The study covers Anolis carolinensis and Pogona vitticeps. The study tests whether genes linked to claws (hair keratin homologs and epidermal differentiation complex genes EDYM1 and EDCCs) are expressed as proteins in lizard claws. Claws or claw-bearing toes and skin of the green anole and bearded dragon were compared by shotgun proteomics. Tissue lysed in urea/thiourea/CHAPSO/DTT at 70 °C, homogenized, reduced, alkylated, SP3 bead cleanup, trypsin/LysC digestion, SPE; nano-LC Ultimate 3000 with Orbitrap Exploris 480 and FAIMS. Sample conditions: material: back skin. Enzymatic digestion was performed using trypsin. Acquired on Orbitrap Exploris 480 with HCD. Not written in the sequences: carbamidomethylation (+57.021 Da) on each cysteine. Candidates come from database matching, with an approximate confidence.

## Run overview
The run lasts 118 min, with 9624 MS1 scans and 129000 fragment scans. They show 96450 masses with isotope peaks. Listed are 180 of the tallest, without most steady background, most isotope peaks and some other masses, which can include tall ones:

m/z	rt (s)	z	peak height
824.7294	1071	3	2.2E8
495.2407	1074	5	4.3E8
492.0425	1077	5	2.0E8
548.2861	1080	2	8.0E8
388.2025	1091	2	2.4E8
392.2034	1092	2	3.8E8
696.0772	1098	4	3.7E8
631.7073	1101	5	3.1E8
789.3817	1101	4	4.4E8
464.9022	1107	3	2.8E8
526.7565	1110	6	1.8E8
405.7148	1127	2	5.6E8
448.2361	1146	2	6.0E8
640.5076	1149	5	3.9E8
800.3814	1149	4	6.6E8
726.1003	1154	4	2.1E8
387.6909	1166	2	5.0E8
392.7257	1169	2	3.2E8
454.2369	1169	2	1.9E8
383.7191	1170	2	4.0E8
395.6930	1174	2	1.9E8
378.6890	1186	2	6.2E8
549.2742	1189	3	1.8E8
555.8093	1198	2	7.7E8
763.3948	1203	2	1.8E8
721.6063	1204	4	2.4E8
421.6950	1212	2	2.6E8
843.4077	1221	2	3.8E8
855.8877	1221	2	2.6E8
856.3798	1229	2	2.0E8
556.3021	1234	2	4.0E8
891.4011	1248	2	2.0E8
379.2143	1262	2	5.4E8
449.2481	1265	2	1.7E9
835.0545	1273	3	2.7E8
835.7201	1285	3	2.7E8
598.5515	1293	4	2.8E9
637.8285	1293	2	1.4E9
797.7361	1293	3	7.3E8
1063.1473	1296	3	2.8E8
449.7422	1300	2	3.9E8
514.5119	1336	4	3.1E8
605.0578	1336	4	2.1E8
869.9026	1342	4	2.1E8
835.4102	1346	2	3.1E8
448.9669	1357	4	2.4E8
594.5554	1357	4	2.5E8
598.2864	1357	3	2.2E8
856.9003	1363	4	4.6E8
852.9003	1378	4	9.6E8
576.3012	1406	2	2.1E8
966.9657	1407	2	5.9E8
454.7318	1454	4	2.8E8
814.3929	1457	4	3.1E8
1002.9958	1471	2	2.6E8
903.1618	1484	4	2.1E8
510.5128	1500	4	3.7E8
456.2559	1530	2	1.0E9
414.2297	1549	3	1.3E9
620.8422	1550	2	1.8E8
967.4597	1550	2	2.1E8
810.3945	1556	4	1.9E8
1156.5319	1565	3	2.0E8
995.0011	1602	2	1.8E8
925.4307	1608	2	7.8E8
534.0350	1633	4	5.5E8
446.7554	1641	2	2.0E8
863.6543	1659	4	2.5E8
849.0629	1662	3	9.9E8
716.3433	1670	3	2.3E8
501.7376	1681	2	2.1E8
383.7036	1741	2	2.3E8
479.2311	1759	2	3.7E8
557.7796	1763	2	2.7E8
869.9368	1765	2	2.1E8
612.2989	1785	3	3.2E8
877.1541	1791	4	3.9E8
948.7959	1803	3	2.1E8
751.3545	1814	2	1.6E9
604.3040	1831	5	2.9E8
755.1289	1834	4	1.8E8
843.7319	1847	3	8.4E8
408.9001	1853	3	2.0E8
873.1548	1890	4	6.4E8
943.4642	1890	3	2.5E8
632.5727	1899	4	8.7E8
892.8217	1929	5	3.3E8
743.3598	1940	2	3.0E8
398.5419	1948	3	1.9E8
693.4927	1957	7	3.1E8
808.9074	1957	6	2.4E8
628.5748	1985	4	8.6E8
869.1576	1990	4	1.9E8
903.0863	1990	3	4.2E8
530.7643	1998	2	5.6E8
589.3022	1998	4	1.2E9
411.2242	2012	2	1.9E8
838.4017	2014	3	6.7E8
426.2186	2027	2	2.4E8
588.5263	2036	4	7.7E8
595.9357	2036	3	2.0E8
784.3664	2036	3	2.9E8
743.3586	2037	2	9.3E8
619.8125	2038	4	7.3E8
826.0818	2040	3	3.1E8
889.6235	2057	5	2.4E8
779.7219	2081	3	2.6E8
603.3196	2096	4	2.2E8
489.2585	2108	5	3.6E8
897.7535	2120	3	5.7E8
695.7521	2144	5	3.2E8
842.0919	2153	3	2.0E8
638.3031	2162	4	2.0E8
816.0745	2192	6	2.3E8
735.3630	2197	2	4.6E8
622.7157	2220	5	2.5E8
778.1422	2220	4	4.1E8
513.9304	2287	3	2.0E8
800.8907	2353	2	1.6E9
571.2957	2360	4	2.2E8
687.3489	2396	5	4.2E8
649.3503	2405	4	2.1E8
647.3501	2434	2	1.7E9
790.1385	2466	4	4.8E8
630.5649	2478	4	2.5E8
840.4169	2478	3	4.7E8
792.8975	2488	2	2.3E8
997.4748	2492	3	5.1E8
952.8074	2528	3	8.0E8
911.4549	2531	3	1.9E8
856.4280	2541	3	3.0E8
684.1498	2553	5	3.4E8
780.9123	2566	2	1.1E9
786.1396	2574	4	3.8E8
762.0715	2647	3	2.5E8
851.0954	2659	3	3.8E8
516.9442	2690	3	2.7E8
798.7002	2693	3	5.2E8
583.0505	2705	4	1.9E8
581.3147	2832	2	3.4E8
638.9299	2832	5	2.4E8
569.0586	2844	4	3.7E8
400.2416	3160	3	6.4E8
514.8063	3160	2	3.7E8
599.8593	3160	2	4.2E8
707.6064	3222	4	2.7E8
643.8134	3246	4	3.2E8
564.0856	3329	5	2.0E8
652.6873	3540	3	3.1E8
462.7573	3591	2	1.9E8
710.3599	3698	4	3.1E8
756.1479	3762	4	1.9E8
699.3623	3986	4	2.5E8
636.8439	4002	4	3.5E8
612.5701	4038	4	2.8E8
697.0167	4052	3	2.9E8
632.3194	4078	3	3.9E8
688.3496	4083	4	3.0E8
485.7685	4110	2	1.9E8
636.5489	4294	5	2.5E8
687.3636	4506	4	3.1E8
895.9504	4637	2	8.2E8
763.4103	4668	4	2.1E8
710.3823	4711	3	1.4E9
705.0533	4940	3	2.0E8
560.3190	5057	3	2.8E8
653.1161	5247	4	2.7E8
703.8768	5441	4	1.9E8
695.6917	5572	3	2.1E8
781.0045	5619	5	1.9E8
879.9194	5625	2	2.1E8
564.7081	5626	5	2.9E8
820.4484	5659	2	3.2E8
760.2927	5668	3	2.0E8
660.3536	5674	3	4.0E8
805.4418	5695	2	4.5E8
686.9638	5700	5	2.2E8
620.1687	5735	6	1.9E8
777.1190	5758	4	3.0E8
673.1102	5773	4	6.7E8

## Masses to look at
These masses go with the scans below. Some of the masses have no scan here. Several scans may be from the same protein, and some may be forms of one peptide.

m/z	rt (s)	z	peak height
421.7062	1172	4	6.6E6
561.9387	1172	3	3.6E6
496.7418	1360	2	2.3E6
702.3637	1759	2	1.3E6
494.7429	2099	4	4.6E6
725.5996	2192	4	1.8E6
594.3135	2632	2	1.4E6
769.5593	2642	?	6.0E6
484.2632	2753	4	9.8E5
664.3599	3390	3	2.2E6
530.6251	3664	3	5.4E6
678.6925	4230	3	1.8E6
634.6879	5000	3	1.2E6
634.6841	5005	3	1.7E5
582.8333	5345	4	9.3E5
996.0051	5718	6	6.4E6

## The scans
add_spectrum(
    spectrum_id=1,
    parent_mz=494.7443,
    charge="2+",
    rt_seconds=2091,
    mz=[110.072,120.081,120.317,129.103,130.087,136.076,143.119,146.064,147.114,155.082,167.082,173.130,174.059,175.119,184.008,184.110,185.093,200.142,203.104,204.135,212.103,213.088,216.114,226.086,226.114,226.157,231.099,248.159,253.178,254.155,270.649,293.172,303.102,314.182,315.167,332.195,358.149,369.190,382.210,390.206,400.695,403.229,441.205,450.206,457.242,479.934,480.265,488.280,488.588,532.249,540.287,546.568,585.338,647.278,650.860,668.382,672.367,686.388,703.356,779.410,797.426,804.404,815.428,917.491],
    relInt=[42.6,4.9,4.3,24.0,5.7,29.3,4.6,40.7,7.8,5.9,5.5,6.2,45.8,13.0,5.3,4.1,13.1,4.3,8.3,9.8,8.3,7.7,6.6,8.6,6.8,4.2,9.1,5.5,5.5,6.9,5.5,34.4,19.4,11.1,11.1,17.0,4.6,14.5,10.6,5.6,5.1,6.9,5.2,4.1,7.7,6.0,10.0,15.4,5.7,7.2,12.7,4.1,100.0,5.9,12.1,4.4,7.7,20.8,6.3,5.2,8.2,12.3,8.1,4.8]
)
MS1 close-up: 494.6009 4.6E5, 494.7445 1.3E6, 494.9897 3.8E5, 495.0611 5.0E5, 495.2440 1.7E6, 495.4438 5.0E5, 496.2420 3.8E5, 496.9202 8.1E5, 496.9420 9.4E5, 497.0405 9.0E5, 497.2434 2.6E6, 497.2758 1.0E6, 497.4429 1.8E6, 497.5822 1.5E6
Matched peaks: y1 +K (147.114), y2 +G (204.135), y3 +Q (332.195), y5 +GV (488.280), y6 +P (585.338), y6++ (293.172), y7 +T (686.388), y8 +E (815.428), b1 +[+42.0106]-M (174.059), b2 +E (303.102), y1-H2O (129.103), y1-NH3 (130.087), y3-H2O (314.182), y3-NH3 (315.167), a1 (146.064), internal PG (155.082), internal ET-CO (203.104), internal ET-H2O (213.088), internal ET (231.099), internal PGVQ (382.210)
Sequences that fit: {"[+42.0106]-METPGVQGK": 0.99}
Source protein: Lamin isoform X2 (LMNA, A0A6J0VJJ0)
Further peaks fit a co-eluting peptide: RPDYDGGSPNLTYHVER (4+), giving y1 (175.119), b3 (369.190), y3 (403.229), y4 (540.287), b5 (647.278), y5 (703.356), y6 (804.404), y7 (917.491)

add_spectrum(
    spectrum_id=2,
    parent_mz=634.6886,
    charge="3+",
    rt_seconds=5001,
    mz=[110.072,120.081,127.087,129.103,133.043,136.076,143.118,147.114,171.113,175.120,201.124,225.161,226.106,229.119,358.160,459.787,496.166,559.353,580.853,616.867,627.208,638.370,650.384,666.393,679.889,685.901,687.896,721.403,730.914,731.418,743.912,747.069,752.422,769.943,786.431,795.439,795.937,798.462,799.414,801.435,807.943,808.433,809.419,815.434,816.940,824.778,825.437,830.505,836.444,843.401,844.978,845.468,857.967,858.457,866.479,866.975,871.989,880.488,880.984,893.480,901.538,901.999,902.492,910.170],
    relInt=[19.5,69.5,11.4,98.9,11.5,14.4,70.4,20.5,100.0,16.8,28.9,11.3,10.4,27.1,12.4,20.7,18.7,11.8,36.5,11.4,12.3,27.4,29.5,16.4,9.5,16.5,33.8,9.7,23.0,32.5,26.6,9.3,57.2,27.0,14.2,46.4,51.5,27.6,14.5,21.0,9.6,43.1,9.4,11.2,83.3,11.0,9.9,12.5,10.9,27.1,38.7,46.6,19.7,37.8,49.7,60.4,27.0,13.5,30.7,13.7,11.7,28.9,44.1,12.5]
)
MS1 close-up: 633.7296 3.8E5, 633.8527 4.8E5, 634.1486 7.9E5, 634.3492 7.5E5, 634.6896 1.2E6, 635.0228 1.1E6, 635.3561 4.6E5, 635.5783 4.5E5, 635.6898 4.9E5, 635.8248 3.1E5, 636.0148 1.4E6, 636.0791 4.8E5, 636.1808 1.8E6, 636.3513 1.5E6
Matched peaks: y1 +R (175.120), y7++ (459.787), y9++ +LE (580.853), y10++ +D (638.370), y11++ +V (687.896), y12++ +E (752.422), y13++ +E (816.940), y14++ +V (866.479), y15++ +A (901.999), b2 +VA (171.113), b14++ (807.943), y7-NH3 (901.538), y12-NH3++ (743.912), y13-NH3++ (808.433), y14-NH3++ (857.967), y15-NH3++ (893.480), b14-NH3++ (799.414), a2 (143.118), internal VE-CO (201.124), internal VE (229.119), internal VEE (358.160), imm(F) (120.081), y14++ 13C (866.975), y15++ 13C (902.492)
Sequences that fit: {"VAVEEVDLEGK[+43.0058]FVRLR": 0.80}
Source protein: Lamin isoform X2 (LMNA, A0A6J0VJJ0), if the peptide is right

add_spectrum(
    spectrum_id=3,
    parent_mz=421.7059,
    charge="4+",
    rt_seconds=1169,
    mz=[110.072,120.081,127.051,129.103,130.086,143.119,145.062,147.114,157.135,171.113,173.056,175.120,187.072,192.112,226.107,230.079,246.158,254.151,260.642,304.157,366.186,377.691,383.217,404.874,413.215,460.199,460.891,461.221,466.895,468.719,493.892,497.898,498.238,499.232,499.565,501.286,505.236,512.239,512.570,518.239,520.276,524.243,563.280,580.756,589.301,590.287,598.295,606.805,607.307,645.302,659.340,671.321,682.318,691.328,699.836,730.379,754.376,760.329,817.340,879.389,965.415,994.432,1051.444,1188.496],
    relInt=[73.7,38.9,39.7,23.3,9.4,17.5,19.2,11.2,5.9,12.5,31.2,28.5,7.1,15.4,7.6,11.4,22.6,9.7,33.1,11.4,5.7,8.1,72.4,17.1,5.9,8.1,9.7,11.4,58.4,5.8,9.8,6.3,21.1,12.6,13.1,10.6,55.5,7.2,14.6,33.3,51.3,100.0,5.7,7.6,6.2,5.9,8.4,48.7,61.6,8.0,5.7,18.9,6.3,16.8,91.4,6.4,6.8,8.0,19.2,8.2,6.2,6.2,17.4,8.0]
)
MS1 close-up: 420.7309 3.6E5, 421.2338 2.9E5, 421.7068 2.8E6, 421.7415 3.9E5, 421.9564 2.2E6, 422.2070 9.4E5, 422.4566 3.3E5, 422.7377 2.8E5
Matched peaks: y1 +R (175.120), y2 +A (246.158), y3 +H (383.217), y3++ (192.112), y4 +H (520.276), y4++ (260.642), y5 +S (607.307), y5++ (304.157), y6 +F (754.376), y6++ (377.691), y10++ (606.805), y10+++ (404.874), y11++ +E (671.321), y12++ +G (699.836), y12+++ (466.895), y13+++ +D (505.236), y14+++ +G (524.243), b2 +LG (171.113), y3-NH3 (366.186), y5-H2O (589.301), y5-NH3 (590.287), y10-NH3++ (598.295), y12-NH3++ (691.328), a2 (143.119), internal GD-CO (145.062), internal GD (173.056), internal GE (187.072), internal GDG (230.079), imm(H) (110.072), imm(F) (120.081)
Sequences that fit: {"LGDGESRTNFSHHAR": 0.99}
Source protein: Lamin isoform X2 (LMNA, A0A6J0VJJ0)

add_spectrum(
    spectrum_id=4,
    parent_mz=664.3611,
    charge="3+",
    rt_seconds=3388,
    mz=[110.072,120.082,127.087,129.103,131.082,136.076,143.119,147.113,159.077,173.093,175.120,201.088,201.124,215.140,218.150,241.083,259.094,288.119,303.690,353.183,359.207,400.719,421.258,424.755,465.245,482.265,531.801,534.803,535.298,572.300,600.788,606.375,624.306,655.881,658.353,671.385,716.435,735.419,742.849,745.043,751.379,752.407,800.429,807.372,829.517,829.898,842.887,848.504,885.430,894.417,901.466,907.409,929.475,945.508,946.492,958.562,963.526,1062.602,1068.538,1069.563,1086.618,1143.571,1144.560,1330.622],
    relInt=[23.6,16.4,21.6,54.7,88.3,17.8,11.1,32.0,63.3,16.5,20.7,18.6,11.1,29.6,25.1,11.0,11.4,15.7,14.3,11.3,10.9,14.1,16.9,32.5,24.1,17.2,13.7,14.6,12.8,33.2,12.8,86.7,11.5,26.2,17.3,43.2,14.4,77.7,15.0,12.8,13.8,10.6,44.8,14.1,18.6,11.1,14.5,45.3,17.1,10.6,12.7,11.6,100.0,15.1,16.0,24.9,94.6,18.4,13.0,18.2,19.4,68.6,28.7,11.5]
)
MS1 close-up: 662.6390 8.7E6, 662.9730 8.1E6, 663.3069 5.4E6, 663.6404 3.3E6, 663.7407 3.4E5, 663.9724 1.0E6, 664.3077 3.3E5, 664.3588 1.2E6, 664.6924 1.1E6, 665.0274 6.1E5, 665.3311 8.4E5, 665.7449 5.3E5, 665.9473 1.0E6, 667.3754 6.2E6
Matched peaks: y1 +R (175.120), y3 +FV (421.258), y5 +GK (606.375), y5++ (303.690), y6 +E (735.419), y7 +L (848.504), y7++ (424.755), y8 +D (963.526), y8++ (482.265), y9 +V (1062.602), y9++ (531.801), y17++ (945.508), b7 (671.385), b8 +E (800.429), b8++ (400.719), b9 +E (929.475), b9++ (465.245), b11 +VD (1143.571), y6-H2O++ (359.207), prec-H2O+++ (658.353), internal EE-H2O (241.083), internal EE (259.094), imm(F) (120.082)
Sequences that fit: {"TSGRVAVEEVDLEGKFVR": 0.99}
Source protein: Lamin isoform X2 (LMNA, A0A6J0VJJ0)

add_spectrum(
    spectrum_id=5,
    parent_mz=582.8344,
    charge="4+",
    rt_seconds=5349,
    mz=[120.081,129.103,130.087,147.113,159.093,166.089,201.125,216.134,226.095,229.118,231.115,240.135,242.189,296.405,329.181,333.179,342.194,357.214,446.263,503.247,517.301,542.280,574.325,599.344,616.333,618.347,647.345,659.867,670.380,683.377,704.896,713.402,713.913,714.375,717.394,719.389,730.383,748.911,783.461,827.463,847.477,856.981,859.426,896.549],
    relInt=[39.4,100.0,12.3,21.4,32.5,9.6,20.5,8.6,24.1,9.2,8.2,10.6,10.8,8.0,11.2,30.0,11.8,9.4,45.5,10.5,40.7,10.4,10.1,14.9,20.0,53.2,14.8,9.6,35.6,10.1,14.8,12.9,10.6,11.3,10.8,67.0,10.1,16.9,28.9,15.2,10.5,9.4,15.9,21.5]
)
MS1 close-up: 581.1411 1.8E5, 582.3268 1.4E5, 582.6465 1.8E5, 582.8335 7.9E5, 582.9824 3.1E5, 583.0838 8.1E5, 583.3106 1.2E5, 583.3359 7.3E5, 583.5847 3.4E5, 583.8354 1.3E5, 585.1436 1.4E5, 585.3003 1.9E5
Matched peaks: y1 +K (147.113), y3 +GE (333.179), y4 +L (446.263), y5 +A (517.301), y6 +T (618.347), y7 +T (719.389), y13++ (659.867), b2 +LK (242.189), b3 +D (357.214), b5 +LE (599.344), b6 +A (670.380), b7 +L (783.461), b8 +L (896.549), b13++ (713.402), y1-H2O (129.103), y1-NH3 (130.087), y17-NH3++ (856.981), b13-NH3++ (704.896), b16-NH3++ (847.477), internal DL-CO (201.125), internal SK (216.134), internal DL (229.118), internal KEA (329.181)
Sequences that fit: {"LKDLEALLNSKEAALTTALGEK": 0.99}
Source protein: Lamin isoform X2 (LMNA, A0A6J0VJJ0)

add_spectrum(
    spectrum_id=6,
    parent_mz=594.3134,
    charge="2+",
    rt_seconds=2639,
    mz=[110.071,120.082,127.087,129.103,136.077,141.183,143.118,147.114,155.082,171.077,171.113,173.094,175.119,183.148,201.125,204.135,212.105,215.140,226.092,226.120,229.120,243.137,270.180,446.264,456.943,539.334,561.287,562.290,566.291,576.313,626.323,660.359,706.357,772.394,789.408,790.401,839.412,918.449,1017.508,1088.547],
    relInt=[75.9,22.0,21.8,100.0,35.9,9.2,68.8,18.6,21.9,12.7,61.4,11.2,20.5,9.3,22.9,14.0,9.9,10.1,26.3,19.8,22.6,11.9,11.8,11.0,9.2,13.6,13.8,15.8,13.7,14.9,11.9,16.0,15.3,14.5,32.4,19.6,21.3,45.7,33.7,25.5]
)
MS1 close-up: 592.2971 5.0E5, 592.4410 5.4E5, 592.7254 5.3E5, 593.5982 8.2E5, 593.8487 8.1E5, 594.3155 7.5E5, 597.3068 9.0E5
Matched peaks: y1 +K (147.114), y2 +G (204.135), y4 +LE (446.264), y5 +D (561.287), y6 +V (660.359), y7 +E (789.408), y8 +E (918.449), y9 +V (1017.508), y10 +A (1088.547), b2 +VA (171.113), b3 +V (270.180), y1-H2O (129.103), a2 (143.118)
Sequences that fit: {"VAVEEVDLEGK": 0.99}
Source protein: Lamin isoform X2 (LMNA, A0A6J0VJJ0)

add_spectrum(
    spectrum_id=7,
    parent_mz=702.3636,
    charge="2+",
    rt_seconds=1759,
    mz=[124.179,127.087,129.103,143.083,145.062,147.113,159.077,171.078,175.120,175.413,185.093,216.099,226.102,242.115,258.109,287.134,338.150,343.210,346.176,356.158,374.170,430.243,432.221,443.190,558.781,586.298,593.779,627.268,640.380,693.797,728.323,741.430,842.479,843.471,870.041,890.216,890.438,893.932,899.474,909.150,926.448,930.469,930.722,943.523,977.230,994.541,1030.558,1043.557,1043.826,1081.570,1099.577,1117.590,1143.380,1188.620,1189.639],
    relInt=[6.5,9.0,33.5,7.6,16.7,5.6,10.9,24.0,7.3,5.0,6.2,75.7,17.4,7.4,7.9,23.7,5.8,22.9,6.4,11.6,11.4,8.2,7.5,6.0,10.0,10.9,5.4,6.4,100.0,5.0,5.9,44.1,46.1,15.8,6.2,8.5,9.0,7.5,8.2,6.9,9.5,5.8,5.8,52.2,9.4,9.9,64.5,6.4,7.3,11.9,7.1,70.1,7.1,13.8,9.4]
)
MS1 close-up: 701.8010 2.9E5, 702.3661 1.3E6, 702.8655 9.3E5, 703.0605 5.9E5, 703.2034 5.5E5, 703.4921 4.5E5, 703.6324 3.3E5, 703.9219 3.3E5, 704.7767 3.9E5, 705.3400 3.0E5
Matched peaks: y1 +R (175.120), y3 +PA (343.210), y4 +S (430.243), y6 +PL (640.380), y7 +T (741.430), y8 +T (842.479), y9 +T (943.523), y10 +S (1030.558), y11 +S (1117.590), y12 +A (1188.620), b2 +SG (145.062), b3 +A (216.099), b4 +A (287.134), b5 +S (374.170), y11-H2O (1099.577), y12-NH3++ (586.298), b5-H2O (356.158), b6-H2O (443.190), a5 (346.176), internal AA (143.083), internal AS (159.077), internal SP (185.093)
Sequences that fit: {"SGAASSTTTPLSPAR": 0.99}
Source protein: Lamin isoform X2 (LMNA, A0A6J0VJJ0)

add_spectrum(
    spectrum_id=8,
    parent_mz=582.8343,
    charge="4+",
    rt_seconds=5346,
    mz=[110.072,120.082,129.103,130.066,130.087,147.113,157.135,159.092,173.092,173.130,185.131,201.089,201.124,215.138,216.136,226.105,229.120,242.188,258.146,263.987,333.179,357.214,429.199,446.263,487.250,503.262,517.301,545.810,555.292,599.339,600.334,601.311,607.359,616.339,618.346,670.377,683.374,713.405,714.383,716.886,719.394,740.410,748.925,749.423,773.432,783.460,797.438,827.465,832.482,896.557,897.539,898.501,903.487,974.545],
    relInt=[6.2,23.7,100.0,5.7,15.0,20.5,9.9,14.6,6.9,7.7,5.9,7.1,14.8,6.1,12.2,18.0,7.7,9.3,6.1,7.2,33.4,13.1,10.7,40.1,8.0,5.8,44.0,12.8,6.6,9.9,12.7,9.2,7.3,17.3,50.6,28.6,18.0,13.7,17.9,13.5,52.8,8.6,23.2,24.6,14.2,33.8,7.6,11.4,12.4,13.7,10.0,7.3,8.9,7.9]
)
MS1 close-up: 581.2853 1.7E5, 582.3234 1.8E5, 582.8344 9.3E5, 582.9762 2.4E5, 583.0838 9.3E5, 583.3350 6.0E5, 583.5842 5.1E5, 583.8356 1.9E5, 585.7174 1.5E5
Same precursor as scan 5 and at about the same time. The peaks in common include that scan's b8, b13++, y1, y3, y4, y5, y6 and y7.
Matched peaks: y1 +K (147.113), y3 +GE (333.179), y4 +L (446.263), y5 +A (517.301), y6 +T (618.346), y7 +T (719.394), y8 +L (832.482), y10 +AA (974.545), y12++ +KE (616.339), y14++ +NS (716.886), y15++ +L (773.432), b2 +LK (242.188), b3 +D (357.214), b5 +LE (599.339), b6 +A (670.377), b7 +L (783.460), b8 +L (896.557), b13++ (713.405), b14++ +A (748.925), y1-H2O (129.103), y1-NH3 (130.087), y2-H2O (258.146), y2-NH3++ (130.066), y6-H2O (600.334), y6-NH3 (601.311), b14-NH3++ (740.410), internal AL-CO (157.135), internal TA (173.092), internal AL (185.131), internal EA (201.089), internal DL-CO (201.124), internal LT (215.138), internal SK (216.136), internal DL (229.120), internal DLEA (429.199), b14++ 13C (749.423)
Sequences that fit: {"LKDLEALLNSKEAALTTALGEK": 0.99}
Source protein: Lamin isoform X2 (LMNA, A0A6J0VJJ0)

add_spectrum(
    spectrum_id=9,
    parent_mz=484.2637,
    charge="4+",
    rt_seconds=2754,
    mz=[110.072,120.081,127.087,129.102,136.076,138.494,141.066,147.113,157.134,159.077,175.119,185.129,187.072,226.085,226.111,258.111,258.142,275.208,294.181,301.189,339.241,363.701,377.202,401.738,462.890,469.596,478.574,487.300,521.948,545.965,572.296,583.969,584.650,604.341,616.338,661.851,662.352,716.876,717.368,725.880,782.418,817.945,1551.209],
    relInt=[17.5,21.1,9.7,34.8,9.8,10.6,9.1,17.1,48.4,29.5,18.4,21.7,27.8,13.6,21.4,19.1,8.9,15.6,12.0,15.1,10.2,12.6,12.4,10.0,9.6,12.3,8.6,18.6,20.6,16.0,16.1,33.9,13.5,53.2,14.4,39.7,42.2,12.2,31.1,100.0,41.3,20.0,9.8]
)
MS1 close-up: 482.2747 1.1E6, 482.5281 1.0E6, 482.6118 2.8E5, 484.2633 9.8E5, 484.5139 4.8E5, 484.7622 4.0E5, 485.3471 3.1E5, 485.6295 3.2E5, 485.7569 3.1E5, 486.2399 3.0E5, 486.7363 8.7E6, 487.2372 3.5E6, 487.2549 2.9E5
Matched peaks: y1 +R (175.119), y4 +AQI (487.300), y5 +E (616.338), y6++ +H (377.202), y10++ (604.341), y11++ +D (661.851), y12++ +Q (725.880), y13++ +L (782.418), y13+++ (521.948), y14++ +A (817.945), y15+++ +D (583.969), b2 +LA (185.129), y12-H2O++ (716.876), y12-NH3++ (717.368), a2 (157.134), internal AD-CO (159.077), internal AD (187.072), internal ADA (258.111), imm(H) (110.072), y11++ 13C (662.352)
Sequences that fit: {"LADALQDLRGQHEAQIR": 0.99}
Source protein: Lamin isoform X2 (LMNA, A0A6J0VJJ0)

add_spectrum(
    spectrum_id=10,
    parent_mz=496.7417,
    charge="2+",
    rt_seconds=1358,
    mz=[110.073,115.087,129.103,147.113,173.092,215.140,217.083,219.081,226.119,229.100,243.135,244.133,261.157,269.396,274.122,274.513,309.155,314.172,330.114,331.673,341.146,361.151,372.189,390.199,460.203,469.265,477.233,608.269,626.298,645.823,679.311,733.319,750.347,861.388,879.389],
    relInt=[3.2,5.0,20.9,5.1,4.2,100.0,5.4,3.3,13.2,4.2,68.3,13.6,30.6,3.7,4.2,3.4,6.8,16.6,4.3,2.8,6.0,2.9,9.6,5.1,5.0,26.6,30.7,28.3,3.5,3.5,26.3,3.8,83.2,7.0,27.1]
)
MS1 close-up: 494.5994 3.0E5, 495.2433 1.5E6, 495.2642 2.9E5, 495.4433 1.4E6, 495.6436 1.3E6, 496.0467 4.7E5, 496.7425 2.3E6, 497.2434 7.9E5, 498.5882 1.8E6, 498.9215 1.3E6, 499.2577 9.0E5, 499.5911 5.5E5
Matched peaks: y1 +K (147.113), y2 +N (261.157), y3 +E (390.199), y5 +M[+15.9949]A (608.269), y6 +A (679.311), y7 +A (750.347), y8 +E (879.389), b2 +LE (243.135), b3 +A (314.172), y1-H2O (129.103), y2-NH3 (244.133), y3-H2O (372.189), y7-NH3 (733.319), y8-H2O (861.388), a2 (215.140), internal AM[+15.9949] (219.081)
Sequences that fit: {"LEAAM[+15.9949]AENK": 0.99}
Source protein: Lamin isoform X2 (LMNA, A0A6J0VJJ0)

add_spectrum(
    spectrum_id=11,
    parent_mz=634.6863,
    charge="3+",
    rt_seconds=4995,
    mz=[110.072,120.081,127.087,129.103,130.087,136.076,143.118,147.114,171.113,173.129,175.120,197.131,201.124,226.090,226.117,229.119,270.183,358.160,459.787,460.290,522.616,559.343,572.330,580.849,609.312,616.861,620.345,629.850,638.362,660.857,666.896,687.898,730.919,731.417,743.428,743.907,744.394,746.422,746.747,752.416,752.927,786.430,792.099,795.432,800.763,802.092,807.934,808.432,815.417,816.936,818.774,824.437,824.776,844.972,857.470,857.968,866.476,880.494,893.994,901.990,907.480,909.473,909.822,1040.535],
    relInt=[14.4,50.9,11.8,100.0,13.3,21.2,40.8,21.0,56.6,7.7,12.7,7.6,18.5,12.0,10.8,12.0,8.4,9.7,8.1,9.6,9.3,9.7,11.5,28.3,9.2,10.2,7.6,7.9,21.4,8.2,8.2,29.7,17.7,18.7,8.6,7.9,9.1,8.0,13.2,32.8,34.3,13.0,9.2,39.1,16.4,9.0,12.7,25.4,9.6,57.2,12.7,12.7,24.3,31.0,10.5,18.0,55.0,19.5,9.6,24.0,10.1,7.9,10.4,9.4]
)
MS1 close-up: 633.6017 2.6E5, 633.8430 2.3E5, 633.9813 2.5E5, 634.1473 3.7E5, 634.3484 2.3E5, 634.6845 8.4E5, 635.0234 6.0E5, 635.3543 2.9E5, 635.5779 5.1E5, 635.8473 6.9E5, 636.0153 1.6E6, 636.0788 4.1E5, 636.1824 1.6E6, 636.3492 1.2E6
Matched peaks: y1 +R (175.120), y7++ (459.787), y9++ +LE (580.849), y10++ +D (638.362), y11++ +V (687.898), y12++ +E (752.416), y13++ +E (816.936), y14++ +V (866.476), y15++ +A (901.990), b2 +VA (171.113), b3 +V (270.183), b14++ (807.934), y9-NH3++ (572.330), y10-NH3++ (629.850), y12-NH3++ (743.907), y13-NH3++ (808.432), y14-H2O++ (857.470), y14-NH3++ (857.968), a2 (143.118), internal VE-CO (201.124), internal VE (229.119), internal VEE (358.160), imm(F) (120.081)
Sequences that fit: {"VAVEEVDLEGK[+43.0058]FVRLR": 0.80}
Source protein: Lamin isoform X2 (LMNA, A0A6J0VJJ0), if the peptide is right

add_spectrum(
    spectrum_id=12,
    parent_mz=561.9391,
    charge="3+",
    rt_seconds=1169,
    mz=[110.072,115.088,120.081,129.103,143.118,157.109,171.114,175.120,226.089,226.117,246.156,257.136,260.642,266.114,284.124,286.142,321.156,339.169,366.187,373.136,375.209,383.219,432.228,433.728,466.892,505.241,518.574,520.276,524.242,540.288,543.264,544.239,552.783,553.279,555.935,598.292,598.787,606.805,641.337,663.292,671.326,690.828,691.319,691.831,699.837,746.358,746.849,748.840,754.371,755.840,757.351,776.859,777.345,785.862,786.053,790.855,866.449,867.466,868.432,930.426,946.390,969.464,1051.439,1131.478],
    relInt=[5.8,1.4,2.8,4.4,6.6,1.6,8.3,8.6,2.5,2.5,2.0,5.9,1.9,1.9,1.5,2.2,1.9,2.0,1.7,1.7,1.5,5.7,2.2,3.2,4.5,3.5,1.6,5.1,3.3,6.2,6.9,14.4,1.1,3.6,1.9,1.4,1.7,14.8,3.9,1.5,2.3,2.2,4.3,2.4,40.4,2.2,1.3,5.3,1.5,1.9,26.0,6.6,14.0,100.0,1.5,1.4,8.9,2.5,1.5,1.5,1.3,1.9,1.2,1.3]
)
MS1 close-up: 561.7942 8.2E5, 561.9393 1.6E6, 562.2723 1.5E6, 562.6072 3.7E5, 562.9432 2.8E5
Same neutral mass as scan 3, at another charge and at about the same time. The peaks in common include scan 3's y4++, y6, y10++, y11++, y12++, y12+++, y13+++ and y14+++.
Matched peaks: y1 +R (175.120), y2 +A (246.156), y3 +H (383.219), y4 +H (520.276), y4++ (260.642), y6 +FS (754.371), y7 +N (868.432), y8 +T (969.464), y10++ +SR (606.805), y11++ +E (671.326), y12++ +G (699.837), y12+++ (466.892), y13++ +D (757.351), y13+++ (505.241), y14++ +G (785.862), y14+++ (524.242), b2 +LG (171.114), b3 +D (286.142), b9 (930.426), y1-H2O (157.109), y3-NH3 (366.187), y10-NH3++ (598.292), y12-H2O++ (690.828), y12-NH3++ (691.319), y13-NH3++ (748.840), y14-H2O++ (776.859), y14-NH3++ (777.345), a2 (143.118), prec-H2O+++ (555.935), imm(H) (110.072), imm(F) (120.081)
Sequences that fit: {"LGDGESRTNFSHHAR": 0.99}
Source protein: Lamin isoform X2 (LMNA, A0A6J0VJJ0)

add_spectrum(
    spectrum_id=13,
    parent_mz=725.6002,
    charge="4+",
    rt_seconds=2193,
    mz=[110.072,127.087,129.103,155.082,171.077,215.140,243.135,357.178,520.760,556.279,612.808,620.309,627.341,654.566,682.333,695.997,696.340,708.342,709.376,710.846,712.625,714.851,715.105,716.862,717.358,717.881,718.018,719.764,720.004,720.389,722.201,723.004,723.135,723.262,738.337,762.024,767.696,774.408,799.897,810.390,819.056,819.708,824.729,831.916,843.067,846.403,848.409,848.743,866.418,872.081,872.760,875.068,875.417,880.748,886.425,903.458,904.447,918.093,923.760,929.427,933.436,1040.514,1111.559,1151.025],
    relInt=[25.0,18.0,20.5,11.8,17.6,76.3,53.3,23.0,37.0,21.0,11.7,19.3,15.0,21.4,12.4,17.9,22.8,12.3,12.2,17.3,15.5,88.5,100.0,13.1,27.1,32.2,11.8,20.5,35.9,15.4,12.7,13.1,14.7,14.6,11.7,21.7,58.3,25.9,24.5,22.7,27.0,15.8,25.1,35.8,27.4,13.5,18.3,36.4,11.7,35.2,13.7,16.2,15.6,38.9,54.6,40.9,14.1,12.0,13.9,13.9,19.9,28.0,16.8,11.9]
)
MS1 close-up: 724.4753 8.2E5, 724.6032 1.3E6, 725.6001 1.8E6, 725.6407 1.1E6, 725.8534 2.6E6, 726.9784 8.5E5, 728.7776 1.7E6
Matched peaks: y6 (774.408), y7 +E (903.458), y8 +H (1040.514), y8++ (520.760), y9 +A (1111.559), y9++ (556.279), y11++ +GA (620.309), y19+++ (695.997), y21++ +QS (1151.025), y21+++ (767.696), y22+++ +K[+43.0058] (824.729), y23+++ +A (848.409), y24+++ +N (886.425), y25+++ +E (929.427), b2 +LE (243.135), b3 +N (357.178), b24+++ (875.417), a2 (215.140), imm(H) (110.072), y23+++ 13C (848.743)
Sequences that fit: {"LENAK[+43.0058]QSAERNSSMAGAAHEELQQTR": 0.40}
Source protein: Lamin isoform X2 (LMNA, A0A6J0VJJ0), if the peptide is right

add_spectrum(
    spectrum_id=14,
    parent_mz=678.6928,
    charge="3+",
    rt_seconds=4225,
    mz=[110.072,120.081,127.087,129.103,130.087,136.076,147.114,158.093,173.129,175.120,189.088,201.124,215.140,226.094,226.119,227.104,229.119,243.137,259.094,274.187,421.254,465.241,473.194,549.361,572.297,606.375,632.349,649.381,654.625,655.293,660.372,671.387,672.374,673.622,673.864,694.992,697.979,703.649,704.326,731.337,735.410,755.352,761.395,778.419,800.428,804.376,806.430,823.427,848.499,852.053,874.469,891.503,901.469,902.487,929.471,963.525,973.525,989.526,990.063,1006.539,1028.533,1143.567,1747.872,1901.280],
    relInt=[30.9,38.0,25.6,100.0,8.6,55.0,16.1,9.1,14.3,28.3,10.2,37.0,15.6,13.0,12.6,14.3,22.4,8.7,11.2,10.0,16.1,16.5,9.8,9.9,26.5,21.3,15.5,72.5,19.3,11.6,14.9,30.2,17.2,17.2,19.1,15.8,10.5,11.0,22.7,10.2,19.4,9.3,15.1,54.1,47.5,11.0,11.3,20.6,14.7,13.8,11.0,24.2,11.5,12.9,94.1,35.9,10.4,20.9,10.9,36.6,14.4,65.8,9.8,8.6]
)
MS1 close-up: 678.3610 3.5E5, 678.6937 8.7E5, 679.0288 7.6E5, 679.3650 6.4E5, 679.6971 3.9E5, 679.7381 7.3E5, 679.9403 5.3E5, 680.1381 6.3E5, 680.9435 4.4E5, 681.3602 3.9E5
Compared with scan 4, this peptide measures about 43.00 Da heavier. The peaks in common include scan 4's b7, b8, b9, b9++, b11, y1 and y3. Moved by the same mass: scan 4's y5 to 649.381, y6 to 778.419, y7 to 891.503, y8 to 1006.539.
Matched peaks: y1 +R (175.120), y2 +V (274.187), y3 +F (421.254), y5 +GK[+43.0058] (649.381), y6 +E (778.419), y7 +L (891.503), y8 +D (1006.539), b2 +TS (189.088), b7 (671.387), b8 +E (800.428), b9 +E (929.471), b9++ (465.241), b10 +V (1028.533), b11 +D (1143.567), b11++ (572.297), y1-NH3 (158.093), y5-NH3 (632.349), y6-NH3 (761.395), y7-NH3 (874.469), internal VE-CO (201.124), internal LE-CO (215.140), internal VE (229.119), internal LE (243.137), internal EE (259.094), imm(F) (120.081)
Sequences that fit: {"TSGRVAVEEVDLEGK[+43.0058]FVR": 0.90}
Source protein: Lamin isoform X2 (LMNA, A0A6J0VJJ0)

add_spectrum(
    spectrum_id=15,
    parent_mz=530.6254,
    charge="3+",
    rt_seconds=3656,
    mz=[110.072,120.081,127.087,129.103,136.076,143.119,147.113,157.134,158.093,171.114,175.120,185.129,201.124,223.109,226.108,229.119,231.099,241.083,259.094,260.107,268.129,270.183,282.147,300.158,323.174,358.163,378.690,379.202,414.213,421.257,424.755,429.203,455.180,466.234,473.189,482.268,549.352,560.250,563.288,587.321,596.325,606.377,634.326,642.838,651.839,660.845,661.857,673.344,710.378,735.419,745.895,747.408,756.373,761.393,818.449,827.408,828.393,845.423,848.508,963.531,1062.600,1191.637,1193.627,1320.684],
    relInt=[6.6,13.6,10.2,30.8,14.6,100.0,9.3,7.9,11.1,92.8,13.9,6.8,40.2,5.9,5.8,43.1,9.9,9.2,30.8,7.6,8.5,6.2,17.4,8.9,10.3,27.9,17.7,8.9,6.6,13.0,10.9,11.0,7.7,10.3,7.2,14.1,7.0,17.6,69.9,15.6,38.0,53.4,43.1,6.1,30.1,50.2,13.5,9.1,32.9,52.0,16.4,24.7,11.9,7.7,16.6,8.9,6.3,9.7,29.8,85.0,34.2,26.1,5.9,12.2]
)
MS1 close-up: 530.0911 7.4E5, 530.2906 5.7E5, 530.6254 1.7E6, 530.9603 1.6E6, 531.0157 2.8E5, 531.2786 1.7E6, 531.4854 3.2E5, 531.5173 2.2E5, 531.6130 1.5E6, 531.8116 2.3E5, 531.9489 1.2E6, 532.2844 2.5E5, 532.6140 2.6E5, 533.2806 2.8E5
Against scan 4, the neutral mass is about 401.21 Da lighter. Shared peaks include that scan's y3, y5, y6, y7, y7++, y8, y8++ and y9. Moved by the same mass: scan 4's b7 to 270.183 (b3 here).
Matched peaks: y1 +R (175.120), y3 +FV (421.257), y4 +K (549.352), y5 +G (606.377), y6 +E (735.419), y7 +L (848.508), y7++ (424.755), y8 +D (963.531), y8++ (482.268), y9 +V (1062.600), y10 +E (1191.637), y10++ (596.325), y11 +E (1320.684), y11++ (660.845), y12++ +V (710.378), y13++ +A (745.895), b2 +VA (171.114), b3 +V (270.183), y1-NH3 (158.093), y10-H2O++ (587.321), y11-H2O++ (651.839), a2 (143.119), internal VE-CO (201.124), internal VE (229.119), internal EE-CO (231.099), internal EE-H2O (241.083), internal EE (259.094), internal AVE-H2O (282.147), internal AVE (300.158), internal VEE (358.163), internal AVEE (429.203), internal EEVD (473.189), imm(F) (120.081)
Sequences that fit: {"VAVEEVDLEGKFVR": 0.99}
Source protein: Lamin isoform X2 (LMNA, A0A6J0VJJ0)

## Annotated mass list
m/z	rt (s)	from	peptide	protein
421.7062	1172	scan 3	LGDGESRTNFSHHAR	LMNA
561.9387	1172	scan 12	LGDGESRTNFSHHAR	LMNA
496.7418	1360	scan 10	LEAAM[+15.9949]AENK	LMNA
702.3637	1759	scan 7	SGAASSTTTPLSPAR	LMNA
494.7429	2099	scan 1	[+42.0106]-METPGVQGK	LMNA
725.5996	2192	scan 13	LENAK[+43.0058]QSAERNSSMAGAAHEELQQTR (only a guess)	LMNA, if the peptide is right
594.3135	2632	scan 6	VAVEEVDLEGK	LMNA
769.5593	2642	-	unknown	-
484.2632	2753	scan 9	LADALQDLRGQHEAQIR	LMNA
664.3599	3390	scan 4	TSGRVAVEEVDLEGKFVR	LMNA
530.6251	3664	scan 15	VAVEEVDLEGKFVR	LMNA
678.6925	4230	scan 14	TSGRVAVEEVDLEGK[+43.0058]FVR	LMNA
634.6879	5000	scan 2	VAVEEVDLEGK[+43.0058]FVRLR (uncertain)	LMNA, if the peptide is right
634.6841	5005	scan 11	VAVEEVDLEGK[+43.0058]FVRLR (uncertain)	LMNA, if the peptide is right
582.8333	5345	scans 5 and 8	LKDLEALLNSKEAALTTALGEK	LMNA
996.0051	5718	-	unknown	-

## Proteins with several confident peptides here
- Scans 1, 3, 4, 5, 6, 7, 8, 9, 10, 12, 14 and 15: 9 peptides of Lamin isoform X2 (LMNA, A0A6J0VJJ0). These scans cover residues 1-9, 14-28, 137-158, 175-183, 244-260 and 421-453 of its 664 residues. Scans 2, 11 and 13 may belong here too.